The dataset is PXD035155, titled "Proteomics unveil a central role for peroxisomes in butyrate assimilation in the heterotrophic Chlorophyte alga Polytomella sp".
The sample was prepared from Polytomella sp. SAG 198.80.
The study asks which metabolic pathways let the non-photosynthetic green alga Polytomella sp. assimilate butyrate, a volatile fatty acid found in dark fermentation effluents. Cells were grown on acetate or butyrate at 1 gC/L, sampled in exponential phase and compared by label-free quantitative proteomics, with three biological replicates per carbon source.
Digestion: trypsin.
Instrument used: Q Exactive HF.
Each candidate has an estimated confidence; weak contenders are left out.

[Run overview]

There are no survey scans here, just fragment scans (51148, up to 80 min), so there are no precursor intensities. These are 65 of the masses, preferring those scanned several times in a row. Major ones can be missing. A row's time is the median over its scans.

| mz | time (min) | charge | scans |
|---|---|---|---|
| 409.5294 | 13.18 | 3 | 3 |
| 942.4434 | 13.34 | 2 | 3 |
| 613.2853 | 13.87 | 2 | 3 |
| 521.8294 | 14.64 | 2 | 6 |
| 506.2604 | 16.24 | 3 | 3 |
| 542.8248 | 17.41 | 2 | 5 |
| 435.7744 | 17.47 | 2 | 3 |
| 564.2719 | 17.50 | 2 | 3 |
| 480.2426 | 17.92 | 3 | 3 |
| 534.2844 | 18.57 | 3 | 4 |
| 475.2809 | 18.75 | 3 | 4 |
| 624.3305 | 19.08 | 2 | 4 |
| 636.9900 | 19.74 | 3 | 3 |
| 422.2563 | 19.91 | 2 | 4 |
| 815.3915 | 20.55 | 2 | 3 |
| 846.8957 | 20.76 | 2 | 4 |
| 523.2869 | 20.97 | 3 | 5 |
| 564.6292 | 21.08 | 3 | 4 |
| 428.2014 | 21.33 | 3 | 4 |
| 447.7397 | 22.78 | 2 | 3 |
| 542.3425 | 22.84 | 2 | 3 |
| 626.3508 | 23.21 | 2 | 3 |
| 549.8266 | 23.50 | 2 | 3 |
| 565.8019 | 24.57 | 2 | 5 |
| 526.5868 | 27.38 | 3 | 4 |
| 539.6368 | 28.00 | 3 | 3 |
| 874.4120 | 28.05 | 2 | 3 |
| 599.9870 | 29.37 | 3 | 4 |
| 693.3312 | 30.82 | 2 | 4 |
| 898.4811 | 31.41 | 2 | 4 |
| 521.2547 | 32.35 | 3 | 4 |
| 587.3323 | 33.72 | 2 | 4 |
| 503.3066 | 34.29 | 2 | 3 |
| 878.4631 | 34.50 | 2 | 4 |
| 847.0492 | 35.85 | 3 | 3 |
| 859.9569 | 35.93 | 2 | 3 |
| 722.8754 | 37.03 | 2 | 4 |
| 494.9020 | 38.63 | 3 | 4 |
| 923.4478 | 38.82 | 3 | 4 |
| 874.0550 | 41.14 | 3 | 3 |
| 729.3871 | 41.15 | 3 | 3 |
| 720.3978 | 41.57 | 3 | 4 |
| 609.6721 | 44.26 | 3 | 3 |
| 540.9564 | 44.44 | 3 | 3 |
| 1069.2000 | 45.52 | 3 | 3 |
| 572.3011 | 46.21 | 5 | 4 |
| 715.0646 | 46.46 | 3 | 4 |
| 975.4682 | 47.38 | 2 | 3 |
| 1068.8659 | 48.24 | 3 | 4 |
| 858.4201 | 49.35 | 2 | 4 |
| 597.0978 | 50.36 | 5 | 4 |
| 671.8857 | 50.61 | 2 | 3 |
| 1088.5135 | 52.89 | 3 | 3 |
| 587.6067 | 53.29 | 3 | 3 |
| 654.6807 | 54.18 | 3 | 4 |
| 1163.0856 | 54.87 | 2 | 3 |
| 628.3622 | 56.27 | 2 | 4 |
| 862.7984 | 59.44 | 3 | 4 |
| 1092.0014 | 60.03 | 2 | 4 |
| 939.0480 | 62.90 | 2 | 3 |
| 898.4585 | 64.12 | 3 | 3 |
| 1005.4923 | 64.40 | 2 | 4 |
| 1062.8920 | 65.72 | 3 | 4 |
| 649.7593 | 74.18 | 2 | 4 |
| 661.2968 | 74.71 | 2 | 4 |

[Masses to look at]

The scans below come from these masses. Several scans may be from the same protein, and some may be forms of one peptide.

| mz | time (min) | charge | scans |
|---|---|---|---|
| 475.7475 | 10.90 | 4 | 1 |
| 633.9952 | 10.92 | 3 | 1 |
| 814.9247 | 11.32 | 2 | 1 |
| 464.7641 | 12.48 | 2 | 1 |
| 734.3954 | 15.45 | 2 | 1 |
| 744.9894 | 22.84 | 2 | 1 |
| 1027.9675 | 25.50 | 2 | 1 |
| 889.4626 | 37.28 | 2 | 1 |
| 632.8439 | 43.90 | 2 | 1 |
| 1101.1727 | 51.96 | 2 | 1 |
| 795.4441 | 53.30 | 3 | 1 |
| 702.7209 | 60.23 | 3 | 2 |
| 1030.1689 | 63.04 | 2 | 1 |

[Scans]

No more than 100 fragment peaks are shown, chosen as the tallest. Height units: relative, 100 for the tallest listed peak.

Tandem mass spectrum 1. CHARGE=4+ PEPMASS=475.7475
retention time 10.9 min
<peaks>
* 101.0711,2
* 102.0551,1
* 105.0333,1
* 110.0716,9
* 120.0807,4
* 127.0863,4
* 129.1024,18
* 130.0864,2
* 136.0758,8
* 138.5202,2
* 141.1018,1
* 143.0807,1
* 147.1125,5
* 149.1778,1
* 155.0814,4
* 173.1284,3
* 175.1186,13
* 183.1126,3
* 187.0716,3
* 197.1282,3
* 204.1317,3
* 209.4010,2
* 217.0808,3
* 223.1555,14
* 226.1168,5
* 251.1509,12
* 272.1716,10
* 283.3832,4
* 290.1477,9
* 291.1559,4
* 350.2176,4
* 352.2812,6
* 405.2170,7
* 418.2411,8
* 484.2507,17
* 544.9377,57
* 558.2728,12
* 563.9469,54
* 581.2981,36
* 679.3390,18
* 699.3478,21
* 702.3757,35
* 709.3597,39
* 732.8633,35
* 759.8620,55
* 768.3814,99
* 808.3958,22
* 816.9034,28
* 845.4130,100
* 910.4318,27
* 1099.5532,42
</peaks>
Interpreted peaks: 175.1186 -> y1 +R | 290.1477 -> y2 +D | 418.2411 -> y3 +K | 581.2981 -> y4 +Y | 291.1559 -> y4(2+) | 709.3597 -> y5 +Q | 732.8633 -> y12(2+) | 768.3814 -> y13(2+) +A | 816.9034 -> y14(2+) +P | 544.9377 -> y14(3+) | 845.4130 -> y15(2+) +G | 563.9469 -> y15(3+) | 759.8620 -> y13-17(2+) | 808.3958 -> y14-17(2+) | 127.0863 -> int(PG-28) | 155.0814 -> int(PG) | 187.0716 -> int(EG) | 226.1168 -> int(GPA) | 101.0711 -> immonium Q | 102.0551 -> immonium E | 136.0758 -> immonium Y
Ranking:
1. LPGPASRPEGTQQYKDR [99%]
From: Alpha-glucan water dikinase-like N-terminal Ig-like domain-containing protein (PPAR00522_LOCUS11356, A0A7S0UXU7, Polytomella parva)

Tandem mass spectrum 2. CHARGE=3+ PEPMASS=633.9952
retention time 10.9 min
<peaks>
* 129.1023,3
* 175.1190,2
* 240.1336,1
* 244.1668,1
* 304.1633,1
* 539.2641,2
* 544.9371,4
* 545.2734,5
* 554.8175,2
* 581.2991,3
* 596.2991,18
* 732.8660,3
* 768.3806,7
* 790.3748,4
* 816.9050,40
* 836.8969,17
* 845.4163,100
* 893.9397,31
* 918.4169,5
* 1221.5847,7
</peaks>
Same neutral mass as scan 1, in a different charge state and at about the same time. Recurring here: that scan's y1, y4, y12(2+), y13(2+), y14(2+), y14(3+) and y15(2+).
Interpreted peaks: 175.1190 -> y1 +R | 581.2991 -> y4 +YKD | 1221.5847 -> y10 | 732.8660 -> y12(2+) +SR | 768.3806 -> y13(2+) +A | 816.9050 -> y14(2+) +P | 544.9371 -> y14(3+) | 845.4163 -> y15(2+) +G | 893.9397 -> y16(2+) +P | 596.2991 -> b12(2+) | 836.8969 -> y15-17(2+) | 545.2734 -> y14(3+) 13C
Ranking:
1. LPGPASRPEGTQQYKDR [99%]
From: Alpha-glucan water dikinase-like N-terminal Ig-like domain-containing protein (PPAR00522_LOCUS11356, A0A7S0UXU7, Polytomella parva)

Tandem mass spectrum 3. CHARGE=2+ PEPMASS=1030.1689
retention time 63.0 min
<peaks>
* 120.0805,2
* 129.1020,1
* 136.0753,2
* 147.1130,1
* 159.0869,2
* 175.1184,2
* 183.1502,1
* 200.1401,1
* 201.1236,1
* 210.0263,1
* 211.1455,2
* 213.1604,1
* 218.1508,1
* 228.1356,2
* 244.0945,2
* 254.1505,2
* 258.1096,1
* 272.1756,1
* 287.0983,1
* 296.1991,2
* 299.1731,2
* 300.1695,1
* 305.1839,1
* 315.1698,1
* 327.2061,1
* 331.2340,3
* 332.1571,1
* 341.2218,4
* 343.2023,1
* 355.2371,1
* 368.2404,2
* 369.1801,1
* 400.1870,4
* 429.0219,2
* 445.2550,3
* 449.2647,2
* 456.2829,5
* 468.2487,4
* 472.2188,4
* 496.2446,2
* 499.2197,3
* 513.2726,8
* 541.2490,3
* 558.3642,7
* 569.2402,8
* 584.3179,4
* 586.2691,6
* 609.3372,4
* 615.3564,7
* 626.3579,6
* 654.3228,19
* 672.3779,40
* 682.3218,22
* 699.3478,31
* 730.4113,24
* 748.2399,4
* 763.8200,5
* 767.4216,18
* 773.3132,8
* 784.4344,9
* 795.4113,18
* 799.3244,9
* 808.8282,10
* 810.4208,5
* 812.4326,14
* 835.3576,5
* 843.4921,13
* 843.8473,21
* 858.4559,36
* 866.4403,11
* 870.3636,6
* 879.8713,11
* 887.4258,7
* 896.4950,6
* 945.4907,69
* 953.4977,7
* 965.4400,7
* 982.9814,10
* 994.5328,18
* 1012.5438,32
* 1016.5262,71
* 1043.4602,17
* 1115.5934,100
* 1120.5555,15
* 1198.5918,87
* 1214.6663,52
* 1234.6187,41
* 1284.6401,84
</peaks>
Interpreted peaks: nothing assigned
Ranking: not identified

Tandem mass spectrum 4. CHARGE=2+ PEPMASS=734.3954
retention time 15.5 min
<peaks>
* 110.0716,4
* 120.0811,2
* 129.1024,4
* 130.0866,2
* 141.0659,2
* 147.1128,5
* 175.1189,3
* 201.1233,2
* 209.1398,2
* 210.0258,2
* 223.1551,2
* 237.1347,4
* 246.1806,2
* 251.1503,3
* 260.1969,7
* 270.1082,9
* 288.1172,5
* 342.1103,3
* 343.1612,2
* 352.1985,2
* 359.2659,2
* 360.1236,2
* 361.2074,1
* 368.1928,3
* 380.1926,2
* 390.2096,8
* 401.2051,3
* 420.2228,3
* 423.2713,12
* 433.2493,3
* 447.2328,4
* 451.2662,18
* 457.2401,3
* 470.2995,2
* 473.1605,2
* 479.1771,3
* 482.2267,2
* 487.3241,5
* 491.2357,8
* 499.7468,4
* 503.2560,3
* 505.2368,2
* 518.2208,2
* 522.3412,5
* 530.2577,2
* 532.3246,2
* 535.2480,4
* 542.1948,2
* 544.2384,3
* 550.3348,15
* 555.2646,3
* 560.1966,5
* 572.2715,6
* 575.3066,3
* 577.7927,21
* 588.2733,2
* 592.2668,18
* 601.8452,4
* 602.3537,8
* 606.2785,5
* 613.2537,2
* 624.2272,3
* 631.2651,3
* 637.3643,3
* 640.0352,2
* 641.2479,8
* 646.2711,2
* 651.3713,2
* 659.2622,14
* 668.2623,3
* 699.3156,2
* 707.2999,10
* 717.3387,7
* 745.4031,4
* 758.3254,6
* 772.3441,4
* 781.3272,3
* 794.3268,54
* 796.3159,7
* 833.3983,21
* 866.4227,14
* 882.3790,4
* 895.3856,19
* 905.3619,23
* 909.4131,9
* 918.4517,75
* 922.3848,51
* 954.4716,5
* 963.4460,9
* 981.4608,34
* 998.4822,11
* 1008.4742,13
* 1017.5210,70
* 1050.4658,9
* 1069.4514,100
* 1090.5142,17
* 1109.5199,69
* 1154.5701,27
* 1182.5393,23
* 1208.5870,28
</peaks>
Interpreted peaks: 147.1128 -> y1 +K | 260.1969 -> y2 +I | 359.2659 -> y3 +V | 487.3241 -> y4 +Q | 602.3537 -> y5 +D | 918.4517 -> y8 +SND | 1017.5210 -> y9 +V | 1154.5701 -> y10 +H | 577.7927 -> y10(2+) | 201.1233 -> b2 +VT | 451.2662 -> b4 +LH | 550.3348 -> b5 +V | 637.3643 -> b6 +S | 981.4608 -> b9 +NDD | 491.2357 -> b9(2+) | 1109.5199 -> b10 +Q | 555.2646 -> b10(2+) | 1208.5870 -> b11 +V | 129.1024 -> y1-18 | 130.0866 -> y1-17 | 470.2995 -> y4-17 | 532.3246 -> b5-18 | 963.4460 -> b9-18 | 482.2267 -> b9-18(2+) | 423.2713 -> a4 | 522.3412 -> a5 | 209.1398 -> int(HV-28) | 223.1551 -> int(LH-28) | 237.1347 -> int(HV) | 251.1503 -> int(LH) | 343.1612 -> int(DQV) | 352.1985 -> int(TLH) | 473.1605 -> int(NDDQ) | 110.0716 -> immonium H
Ranking:
1. VTLHVSNDDQVIK [99%]
From: Alpha-glucan water dikinase-like N-terminal Ig-like domain-containing protein (PPAR00522_LOCUS11356, A0A7S0UXU7, Polytomella parva)

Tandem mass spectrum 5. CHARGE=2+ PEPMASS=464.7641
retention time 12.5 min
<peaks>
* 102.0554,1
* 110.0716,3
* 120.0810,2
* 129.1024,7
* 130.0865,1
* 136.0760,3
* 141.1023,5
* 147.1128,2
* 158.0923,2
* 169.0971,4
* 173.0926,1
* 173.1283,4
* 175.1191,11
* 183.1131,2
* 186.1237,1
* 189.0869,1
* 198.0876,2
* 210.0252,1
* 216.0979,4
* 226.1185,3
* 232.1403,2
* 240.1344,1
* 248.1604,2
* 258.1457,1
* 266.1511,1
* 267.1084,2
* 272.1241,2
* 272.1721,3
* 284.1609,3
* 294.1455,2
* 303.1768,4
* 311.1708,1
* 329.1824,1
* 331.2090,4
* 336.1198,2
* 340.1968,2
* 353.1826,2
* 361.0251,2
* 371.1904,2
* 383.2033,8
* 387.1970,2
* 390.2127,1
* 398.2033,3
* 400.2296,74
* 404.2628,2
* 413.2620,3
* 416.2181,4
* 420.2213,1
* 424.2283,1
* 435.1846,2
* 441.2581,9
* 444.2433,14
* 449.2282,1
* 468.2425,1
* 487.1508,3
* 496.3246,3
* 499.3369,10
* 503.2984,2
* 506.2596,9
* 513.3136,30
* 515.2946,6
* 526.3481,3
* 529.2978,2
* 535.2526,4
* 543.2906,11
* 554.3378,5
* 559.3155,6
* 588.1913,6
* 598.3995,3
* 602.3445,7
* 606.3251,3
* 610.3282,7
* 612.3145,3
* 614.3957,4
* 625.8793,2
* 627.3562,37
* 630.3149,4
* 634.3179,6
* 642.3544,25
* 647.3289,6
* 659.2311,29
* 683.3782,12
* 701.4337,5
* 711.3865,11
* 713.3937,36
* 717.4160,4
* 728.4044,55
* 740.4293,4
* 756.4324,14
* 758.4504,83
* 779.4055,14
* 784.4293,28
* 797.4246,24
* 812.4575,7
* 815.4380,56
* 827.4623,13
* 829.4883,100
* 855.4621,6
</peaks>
Interpreted peaks: 175.1191 -> y1 +R | 232.1403 -> y2 +G | 303.1768 -> y3 +A | 400.2296 -> y4 +P | 513.3136 -> y5 +L | 627.3562 -> y6 +N | 728.4044 -> y7 +T | 815.4380 -> y8 +S | 416.2181 -> b4 | 529.2978 -> b5 +L | 158.0923 -> y1-17 | 383.2033 -> y4-17 | 610.3282 -> y6-17 | 797.4246 -> y8-18 | 183.1131 -> b2-18 | 284.1609 -> b3-18 | 398.2033 -> b4-18 | 173.1283 -> a2 | 226.1185 -> int(PAG) | 311.1708 -> int(TNL-18) | 329.1824 -> int(TNL)
Ranking:
1. LSTNLPAGR [99%]
From: Alpha-glucan water dikinase-like N-terminal Ig-like domain-containing protein (PPAR00522_LOCUS11356, A0A7S0UXU7, Polytomella parva)

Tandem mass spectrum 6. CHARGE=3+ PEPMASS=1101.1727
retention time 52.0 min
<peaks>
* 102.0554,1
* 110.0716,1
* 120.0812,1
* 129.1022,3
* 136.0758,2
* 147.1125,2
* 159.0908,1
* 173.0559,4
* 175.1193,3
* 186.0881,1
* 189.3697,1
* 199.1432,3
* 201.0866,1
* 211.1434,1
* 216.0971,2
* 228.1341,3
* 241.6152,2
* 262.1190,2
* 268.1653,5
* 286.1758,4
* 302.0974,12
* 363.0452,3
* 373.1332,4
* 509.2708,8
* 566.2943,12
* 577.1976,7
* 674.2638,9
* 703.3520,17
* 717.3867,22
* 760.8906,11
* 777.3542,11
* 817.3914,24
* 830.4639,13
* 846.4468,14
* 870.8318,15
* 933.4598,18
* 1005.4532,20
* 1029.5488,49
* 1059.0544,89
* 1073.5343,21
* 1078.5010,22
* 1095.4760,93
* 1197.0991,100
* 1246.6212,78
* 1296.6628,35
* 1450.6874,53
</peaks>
Interpreted peaks: 147.1125 -> y1 +K | 509.2708 -> y4 +TNF | 566.2943 -> y5 +G | 703.3520 -> y6 +H | 817.3914 -> y7 +N | 1095.4760 -> y9 +YD | 173.0559 -> b2 +GD | 302.0974 -> b3 +E | 373.1332 -> b4 +A | 674.2638 -> b7 +SDV | 129.1022 -> y1-18 | 102.0554 -> immonium E | 110.0716 -> immonium H | 120.0812 -> immonium F | 136.0758 -> immonium Y | 159.0908 -> immonium W
Ranking:
1. GDEASDVLNFVLKDEATNTWYDNHGTNFK selected as M+1 [70%]
2. GDEASDVLN[Deamidated]FVLKDEATNTWYDNHGTNFK [10%]
3. GDEASDVLNFVLKDEATN[Deamidated]TWYDNHGTNFK [10%]
Deamidation and a 13C precursor both add about 1 Da.
From: Alpha-glucan water dikinase-like N-terminal Ig-like domain-containing protein (PPAR00522_LOCUS11356, A0A7S0UXU7, Polytomella parva)

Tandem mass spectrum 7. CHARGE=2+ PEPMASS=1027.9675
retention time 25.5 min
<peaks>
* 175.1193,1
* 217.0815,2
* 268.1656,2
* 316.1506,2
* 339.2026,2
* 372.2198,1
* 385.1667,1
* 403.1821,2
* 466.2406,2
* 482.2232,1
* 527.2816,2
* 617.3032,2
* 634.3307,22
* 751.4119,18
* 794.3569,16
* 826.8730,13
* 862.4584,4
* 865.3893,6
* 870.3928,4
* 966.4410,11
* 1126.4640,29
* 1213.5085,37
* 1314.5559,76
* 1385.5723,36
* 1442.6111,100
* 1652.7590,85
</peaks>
Interpreted peaks: 175.1193 -> y1 +R | 466.2406 -> y4 +GSF | 634.3307 -> y6 +PA | 794.3569 -> y7 +C[Carbamidomethyl] | 865.3893 -> y8 +A | 966.4410 -> y9 +T | 1126.4640 -> y10 +C[Carbamidomethyl] | 1213.5085 -> y11 +S | 1314.5559 -> y12 +T | 1385.5723 -> y13 +A | 1442.6111 -> y14 +G | 1652.7590 -> y16 +PL | 826.8730 -> y16(2+) | 870.3928 -> y17(2+) +S | 217.0815 -> b2 +TD | 316.1506 -> b3 +V | 403.1821 -> b4 +S | 617.3032 -> y6-17 | 385.1667 -> b4-18 | 482.2232 -> b5-18 | 268.1656 -> int(PLG) | 339.2026 -> int(PLGA) | 527.2816 -> int(PLGATS)
Ranking:
1. TDVSPLGATSC[Carbamidomethyl]TAC[Carbamidomethyl]PAGSFR [99%]
From: Tyrosine-protein kinase ephrin type A/B receptor-like domain-containing protein (PPAR00522_LOCUS18174, A0A7S0YST7, Polytomella parva)

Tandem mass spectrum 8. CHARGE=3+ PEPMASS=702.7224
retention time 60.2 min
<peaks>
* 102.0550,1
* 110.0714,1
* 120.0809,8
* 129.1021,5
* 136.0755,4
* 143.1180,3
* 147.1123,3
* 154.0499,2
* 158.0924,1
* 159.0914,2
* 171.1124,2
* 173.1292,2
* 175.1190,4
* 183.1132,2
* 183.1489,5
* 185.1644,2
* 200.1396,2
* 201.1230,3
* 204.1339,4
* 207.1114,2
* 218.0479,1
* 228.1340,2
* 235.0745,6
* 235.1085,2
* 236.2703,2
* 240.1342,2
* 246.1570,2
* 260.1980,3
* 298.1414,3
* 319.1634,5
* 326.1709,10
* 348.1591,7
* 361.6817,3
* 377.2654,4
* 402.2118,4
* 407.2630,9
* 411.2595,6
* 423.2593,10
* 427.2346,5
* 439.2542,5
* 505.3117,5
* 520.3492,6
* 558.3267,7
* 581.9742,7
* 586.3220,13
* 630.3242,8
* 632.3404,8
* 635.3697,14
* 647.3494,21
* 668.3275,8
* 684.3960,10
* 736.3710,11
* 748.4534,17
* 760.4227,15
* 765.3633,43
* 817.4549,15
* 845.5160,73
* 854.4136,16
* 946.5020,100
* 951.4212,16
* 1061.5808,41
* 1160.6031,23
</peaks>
Interpreted peaks: 147.1123 -> y1 +K | 260.1980 -> y2 +I | 407.2630 -> y3 +F | 204.1339 -> y3(2+) | 520.3492 -> y4 +L | 635.3697 -> y5 +D | 748.4534 -> y6 +L | 845.5160 -> y7 +P | 423.2593 -> y7(2+) | 1061.5808 -> y9 +DT | 647.3494 -> b6 | 760.4227 -> b7 +L | 817.4549 -> b8 +G | 946.5020 -> b9 +E | 1160.6031 -> b11 +VD | 129.1021 -> y1-18 | 630.3242 -> b6-17 | 143.1180 -> int(LG-28) | 171.1124 -> int(LG) | 173.1292 -> int(LS-28) | 183.1132 -> int(LS-18) | 200.1396 -> int(NL-28) | 201.1230 -> int(LS) | 228.1340 -> int(NL) | 326.1709 -> int(PLD) | 439.2542 -> int(PLDL) | 586.3220 -> int(PLDLF) | 102.0550 -> immonium E | 120.0809 -> immonium F
Ranking:
1. KLSGFNLGEVDTPLDLFIK [99%]
From: MPN domain-containing protein (PPAR00522_LOCUS14595, A0A7S0V8A5, Polytomella parva)

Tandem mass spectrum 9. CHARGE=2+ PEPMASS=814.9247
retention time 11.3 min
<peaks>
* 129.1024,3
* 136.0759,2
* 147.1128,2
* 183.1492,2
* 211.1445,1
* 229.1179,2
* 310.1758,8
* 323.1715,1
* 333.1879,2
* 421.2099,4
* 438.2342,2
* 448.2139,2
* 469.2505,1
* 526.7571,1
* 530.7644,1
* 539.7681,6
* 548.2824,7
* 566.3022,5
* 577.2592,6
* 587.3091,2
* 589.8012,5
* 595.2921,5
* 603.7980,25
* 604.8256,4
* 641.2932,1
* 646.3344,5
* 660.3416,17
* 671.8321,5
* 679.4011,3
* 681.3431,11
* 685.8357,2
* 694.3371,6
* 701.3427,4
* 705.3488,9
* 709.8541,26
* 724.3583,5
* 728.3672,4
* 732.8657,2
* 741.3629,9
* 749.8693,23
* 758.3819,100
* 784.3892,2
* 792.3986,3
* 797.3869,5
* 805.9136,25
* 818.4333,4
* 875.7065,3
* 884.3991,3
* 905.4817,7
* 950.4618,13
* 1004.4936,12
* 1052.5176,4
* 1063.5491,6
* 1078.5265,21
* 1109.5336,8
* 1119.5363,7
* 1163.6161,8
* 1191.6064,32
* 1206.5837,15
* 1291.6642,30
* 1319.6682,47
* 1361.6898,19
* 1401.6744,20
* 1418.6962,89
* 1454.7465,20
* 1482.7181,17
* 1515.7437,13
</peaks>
Against scan 1, this peptide measures about 271.13 Da lighter. Moved by the same mass, divided by the ion's charge: scan 1's y3 to 147.1128 (y1 here), y4 to 310.1758 (y2 here), y5 to 438.2342 (y3 here), y14(2+) to 681.3431 (y12(2+) here), y15(2+) to 709.8541 (y13(2+) here).
Interpreted peaks: 147.1128 -> y1 +K | 310.1758 -> y2 +Y | 438.2342 -> y3 +Q | 566.3022 -> y4 +Q | 724.3583 -> y6 +GT | 950.4618 -> y8 +PE | 1361.6898 -> y12 | 681.3431 -> y12(2+) | 1418.6962 -> y13 +G | 709.8541 -> y13(2+) | 1515.7437 -> y14 +P | 758.3819 -> y14(2+) | 211.1445 -> b2 +LP | 679.4011 -> b7 | 905.4817 -> b9 +PE | 1063.5491 -> b11 +GT | 1191.6064 -> b12 +Q | 1319.6682 -> b13 +Q | 660.3416 -> b13(2+) | 1482.7181 -> b14 +Y | 129.1024 -> y1-18 | 421.2099 -> y3-17 | 548.2824 -> y4-18 | 1401.6744 -> y13-17 | 701.3427 -> y13-17(2+) | 749.8693 -> y14-17(2+) | 587.3091 -> b12-18(2+) | 732.8657 -> b14-18(2+) | 183.1492 -> a2 | 1163.6161 -> a12 | 1454.7465 -> a14 | 805.9136 -> precursor-18(2+) | 323.1715 -> int(PGPA) | 136.0759 -> immonium Y
Ranking:
1. LPGPASRPEGTQQYK [99%]
From: Alpha-glucan water dikinase-like N-terminal Ig-like domain-containing protein (PPAR00522_LOCUS11356, A0A7S0UXU7, Polytomella parva)

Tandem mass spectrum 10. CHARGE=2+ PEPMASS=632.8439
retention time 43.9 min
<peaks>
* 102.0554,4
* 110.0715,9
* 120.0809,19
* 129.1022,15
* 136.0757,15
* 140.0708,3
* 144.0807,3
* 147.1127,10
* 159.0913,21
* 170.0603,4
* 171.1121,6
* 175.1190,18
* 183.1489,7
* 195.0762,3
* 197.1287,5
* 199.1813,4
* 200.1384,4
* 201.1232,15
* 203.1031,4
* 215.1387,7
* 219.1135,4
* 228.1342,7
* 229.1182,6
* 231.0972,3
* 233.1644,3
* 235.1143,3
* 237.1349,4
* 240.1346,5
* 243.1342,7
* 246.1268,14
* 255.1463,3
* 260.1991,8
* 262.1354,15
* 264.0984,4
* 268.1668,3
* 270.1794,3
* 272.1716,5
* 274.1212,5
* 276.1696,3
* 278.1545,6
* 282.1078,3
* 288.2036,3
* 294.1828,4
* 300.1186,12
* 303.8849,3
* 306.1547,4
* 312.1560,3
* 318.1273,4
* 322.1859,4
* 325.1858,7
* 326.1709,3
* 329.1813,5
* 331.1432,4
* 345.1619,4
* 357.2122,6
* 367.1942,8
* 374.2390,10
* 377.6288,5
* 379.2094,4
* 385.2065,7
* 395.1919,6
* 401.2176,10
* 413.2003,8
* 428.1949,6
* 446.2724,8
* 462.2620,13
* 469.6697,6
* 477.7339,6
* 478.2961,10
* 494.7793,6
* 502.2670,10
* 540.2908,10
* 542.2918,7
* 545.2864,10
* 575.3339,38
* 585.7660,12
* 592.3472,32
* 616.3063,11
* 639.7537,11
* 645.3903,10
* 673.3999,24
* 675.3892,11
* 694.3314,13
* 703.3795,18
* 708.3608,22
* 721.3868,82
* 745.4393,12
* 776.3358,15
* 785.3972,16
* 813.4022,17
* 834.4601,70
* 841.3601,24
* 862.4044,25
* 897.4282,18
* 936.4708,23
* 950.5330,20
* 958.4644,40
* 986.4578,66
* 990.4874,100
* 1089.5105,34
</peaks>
Interpreted peaks: 147.1127 -> y1 +K | 260.1991 -> y2 +L | 374.2390 -> y3 +N | 592.3472 -> y5 +AF | 721.3868 -> y6 +E | 834.4601 -> y7 +I | 231.0972 -> b2 +ET | 318.1273 -> b3 +S | 129.1022 -> y1-18 | 357.2122 -> y3-17 | 703.3795 -> y6-18 | 300.1186 -> b3-18 | 413.2003 -> b4-18 | 102.0554 -> a1 | 203.1031 -> a2 | 120.0809 -> immonium F
Ranking:
1. ETSLIEAFNLK [99%]
From: Tetratricopeptide repeat protein 30 (PPAR00522_LOCUS21089, A0A7S0YW97, Polytomella parva)

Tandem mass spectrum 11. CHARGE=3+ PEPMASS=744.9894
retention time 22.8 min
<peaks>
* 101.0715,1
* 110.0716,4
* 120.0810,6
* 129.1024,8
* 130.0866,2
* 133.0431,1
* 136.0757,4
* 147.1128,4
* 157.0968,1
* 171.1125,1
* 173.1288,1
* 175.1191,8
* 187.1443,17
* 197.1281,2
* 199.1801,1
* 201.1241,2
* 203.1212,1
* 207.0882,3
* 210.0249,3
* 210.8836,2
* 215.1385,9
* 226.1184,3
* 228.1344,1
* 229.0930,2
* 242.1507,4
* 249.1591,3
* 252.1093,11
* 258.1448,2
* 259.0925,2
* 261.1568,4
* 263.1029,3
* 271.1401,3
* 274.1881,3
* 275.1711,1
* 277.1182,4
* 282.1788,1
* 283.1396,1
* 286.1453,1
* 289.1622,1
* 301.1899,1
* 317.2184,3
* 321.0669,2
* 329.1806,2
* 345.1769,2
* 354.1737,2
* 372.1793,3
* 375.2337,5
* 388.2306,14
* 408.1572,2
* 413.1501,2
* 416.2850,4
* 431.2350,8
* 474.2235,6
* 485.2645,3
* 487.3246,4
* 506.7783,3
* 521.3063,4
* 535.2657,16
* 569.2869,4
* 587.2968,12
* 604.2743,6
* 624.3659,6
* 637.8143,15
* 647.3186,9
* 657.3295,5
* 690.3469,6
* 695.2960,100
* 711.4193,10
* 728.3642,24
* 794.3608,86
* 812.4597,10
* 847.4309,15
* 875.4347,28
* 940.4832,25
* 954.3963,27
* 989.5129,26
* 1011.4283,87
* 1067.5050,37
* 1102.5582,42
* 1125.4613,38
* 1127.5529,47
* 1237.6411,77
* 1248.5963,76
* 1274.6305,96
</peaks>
Interpreted peaks: 175.1191 -> y1 +R | 274.1881 -> y2 +V | 375.2337 -> y3 +T | 535.2657 -> y4 +C[Carbamidomethyl] | 695.2960 -> y5 +C[Carbamidomethyl] | 794.3608 -> y6 +V | 954.3963 -> y7 +C[Carbamidomethyl] | 1011.4283 -> y8 +G | 1125.4613 -> y9 +N | 345.1769 -> b3 +SKE | 474.2235 -> b4 +E | 587.2968 -> b5 +I | 569.2869 -> b5-18 | 372.1793 -> int(EEI) | 408.1572 -> int(FEM) | 120.0810 -> immonium F | 133.0431 -> immonium C(cam)
Ranking:
1. SKEEIFEMNNGC[Carbamidomethyl]VC[Carbamidomethyl]C[Carbamidomethyl]TVR [99%]
From: CobW/HypB/UreG nucleotide-binding domain-containing protein (PPAR00522_LOCUS112, A0A7S0ULM0, Polytomella parva)

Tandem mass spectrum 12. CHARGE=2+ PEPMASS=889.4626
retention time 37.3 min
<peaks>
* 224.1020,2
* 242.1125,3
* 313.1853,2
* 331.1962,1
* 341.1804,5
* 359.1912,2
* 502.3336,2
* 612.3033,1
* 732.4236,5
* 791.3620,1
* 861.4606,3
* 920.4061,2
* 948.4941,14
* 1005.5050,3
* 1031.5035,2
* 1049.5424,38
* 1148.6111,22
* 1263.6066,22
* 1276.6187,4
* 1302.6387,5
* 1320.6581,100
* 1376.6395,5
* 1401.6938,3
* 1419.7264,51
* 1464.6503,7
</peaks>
Interpreted peaks: 502.3336 -> y4 | 732.4236 -> y6 +TE | 861.4606 -> y7 +E | 948.4941 -> y8 +S | 1049.5424 -> y9 +T | 1148.6111 -> y10 +V | 1320.6581 -> y12 +GD | 1419.7264 -> y13 +V | 359.1912 -> b4 | 1302.6387 -> y12-18 | 242.1125 -> b3-18 | 341.1804 -> b4-18 | 331.1962 -> a4
Ranking:
1. ATSVVGDVTSETELTLR [99%]
From: Alpha-glucan water dikinase-like N-terminal Ig-like domain-containing protein (PPAR00522_LOCUS11356, A0A7S0UXU7, Polytomella parva)

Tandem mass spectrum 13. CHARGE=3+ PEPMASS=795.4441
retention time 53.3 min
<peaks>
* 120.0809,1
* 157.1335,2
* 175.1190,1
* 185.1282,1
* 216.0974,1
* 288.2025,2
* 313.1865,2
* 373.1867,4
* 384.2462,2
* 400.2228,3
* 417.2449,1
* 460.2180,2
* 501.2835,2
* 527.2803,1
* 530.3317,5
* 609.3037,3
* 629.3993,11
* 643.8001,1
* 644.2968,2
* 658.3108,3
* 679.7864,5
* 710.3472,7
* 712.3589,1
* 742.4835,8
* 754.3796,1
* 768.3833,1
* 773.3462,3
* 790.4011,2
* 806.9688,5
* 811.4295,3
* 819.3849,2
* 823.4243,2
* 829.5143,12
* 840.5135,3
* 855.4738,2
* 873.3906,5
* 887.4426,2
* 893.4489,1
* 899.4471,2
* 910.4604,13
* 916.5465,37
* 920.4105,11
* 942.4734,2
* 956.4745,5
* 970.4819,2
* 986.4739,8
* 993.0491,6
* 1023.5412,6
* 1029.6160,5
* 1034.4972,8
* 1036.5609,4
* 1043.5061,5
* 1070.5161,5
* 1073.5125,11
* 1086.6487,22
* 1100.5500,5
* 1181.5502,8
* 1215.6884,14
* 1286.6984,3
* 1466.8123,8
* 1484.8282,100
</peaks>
Interpreted peaks: 175.1190 -> y1 +R | 288.2025 -> y2 +L | 417.2449 -> y3 +E | 530.3317 -> y4 +L | 629.3993 -> y5 +V | 742.4835 -> y6 +L | 829.5143 -> y7 +S | 916.5465 -> y8 +S | 1029.6160 -> y9 +L | 1086.6487 -> y10 +G | 1215.6884 -> y11 +E | 1484.8282 -> y14 +PTA | 806.9688 -> y15(2+) +K | 993.0491 -> y18(2+) +PFQ | 1036.5609 -> y19(2+) +S | 185.1282 -> b2 +AL | 313.1865 -> b3 +Q | 400.2228 -> b4 +S | 1466.8123 -> y14-18 | 754.3796 -> b7-18 | 157.1335 -> a2 | 216.0974 -> int(QS) | 373.1867 -> int(PFQ) | 460.2180 -> int(QSPF) | 501.2835 -> int(PFQK) | 120.0809 -> immonium F
Ranking:
1. ALQSPFQKPTAEGLSSLVLELR [99%]
From: Alpha-glucan water dikinase-like N-terminal Ig-like domain-containing protein (PPAR00522_LOCUS11356, A0A7S0UXU7, Polytomella parva)

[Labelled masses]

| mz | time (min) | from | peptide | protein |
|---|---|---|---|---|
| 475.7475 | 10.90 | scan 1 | LPGPASRPEGTQQYKDR | Alpha-glucan water dikinase-like N-terminal Ig-like domain-containing protein (A0A7S0UXU7) |
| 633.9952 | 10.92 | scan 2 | LPGPASRPEGTQQYKDR | Alpha-glucan water dikinase-like N-terminal Ig-like domain-containing protein (A0A7S0UXU7) |
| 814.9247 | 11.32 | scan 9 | LPGPASRPEGTQQYK | Alpha-glucan water dikinase-like N-terminal Ig-like domain-containing protein (A0A7S0UXU7) |
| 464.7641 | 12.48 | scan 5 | LSTNLPAGR | Alpha-glucan water dikinase-like N-terminal Ig-like domain-containing protein (A0A7S0UXU7) |
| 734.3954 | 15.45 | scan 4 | VTLHVSNDDQVIK | Alpha-glucan water dikinase-like N-terminal Ig-like domain-containing protein (A0A7S0UXU7) |
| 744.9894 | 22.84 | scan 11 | SKEEIFEMNNGC[Carbamidomethyl]VC[Carbamidomethyl]C[Carbamidomethyl]TVR | CobW/HypB/UreG nucleotide-binding domain-containing protein (A0A7S0ULM0) |
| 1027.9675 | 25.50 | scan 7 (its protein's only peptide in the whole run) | TDVSPLGATSC[Carbamidomethyl]TAC[Carbamidomethyl]PAGSFR | Tyrosine-protein kinase ephrin type A/B receptor-like domain-containing protein (A0A7S0YST7) (rests on one peptide) |
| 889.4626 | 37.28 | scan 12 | ATSVVGDVTSETELTLR | Alpha-glucan water dikinase-like N-terminal Ig-like domain-containing protein (A0A7S0UXU7) |
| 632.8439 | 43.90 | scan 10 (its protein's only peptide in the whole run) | ETSLIEAFNLK | Tetratricopeptide repeat protein 30 (A0A7S0YW97) (rests on one peptide) |
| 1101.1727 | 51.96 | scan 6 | GDEASDVLNFVLKDEATNTWYDNHGTNFK selected as M+1 (uncertain) | Alpha-glucan water dikinase-like N-terminal Ig-like domain-containing protein (A0A7S0UXU7) |
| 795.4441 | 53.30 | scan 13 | ALQSPFQKPTAEGLSSLVLELR | Alpha-glucan water dikinase-like N-terminal Ig-like domain-containing protein (A0A7S0UXU7) |
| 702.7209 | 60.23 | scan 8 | KLSGFNLGEVDTPLDLFIK | MPN domain-containing protein (A0A7S0V8A5) |
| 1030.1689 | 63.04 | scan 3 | unassigned | - |

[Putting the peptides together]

- Scans 1, 2, 4, 5, 6, 9, 12 and 13: 7 peptides of Alpha-glucan water dikinase-like N-terminal Ig-like domain-containing protein (PPAR00522_LOCUS11356, A0A7S0UXU7, Polytomella parva). These scans cover residues 77-93, 100-121 and 140-207 of its 326 residues.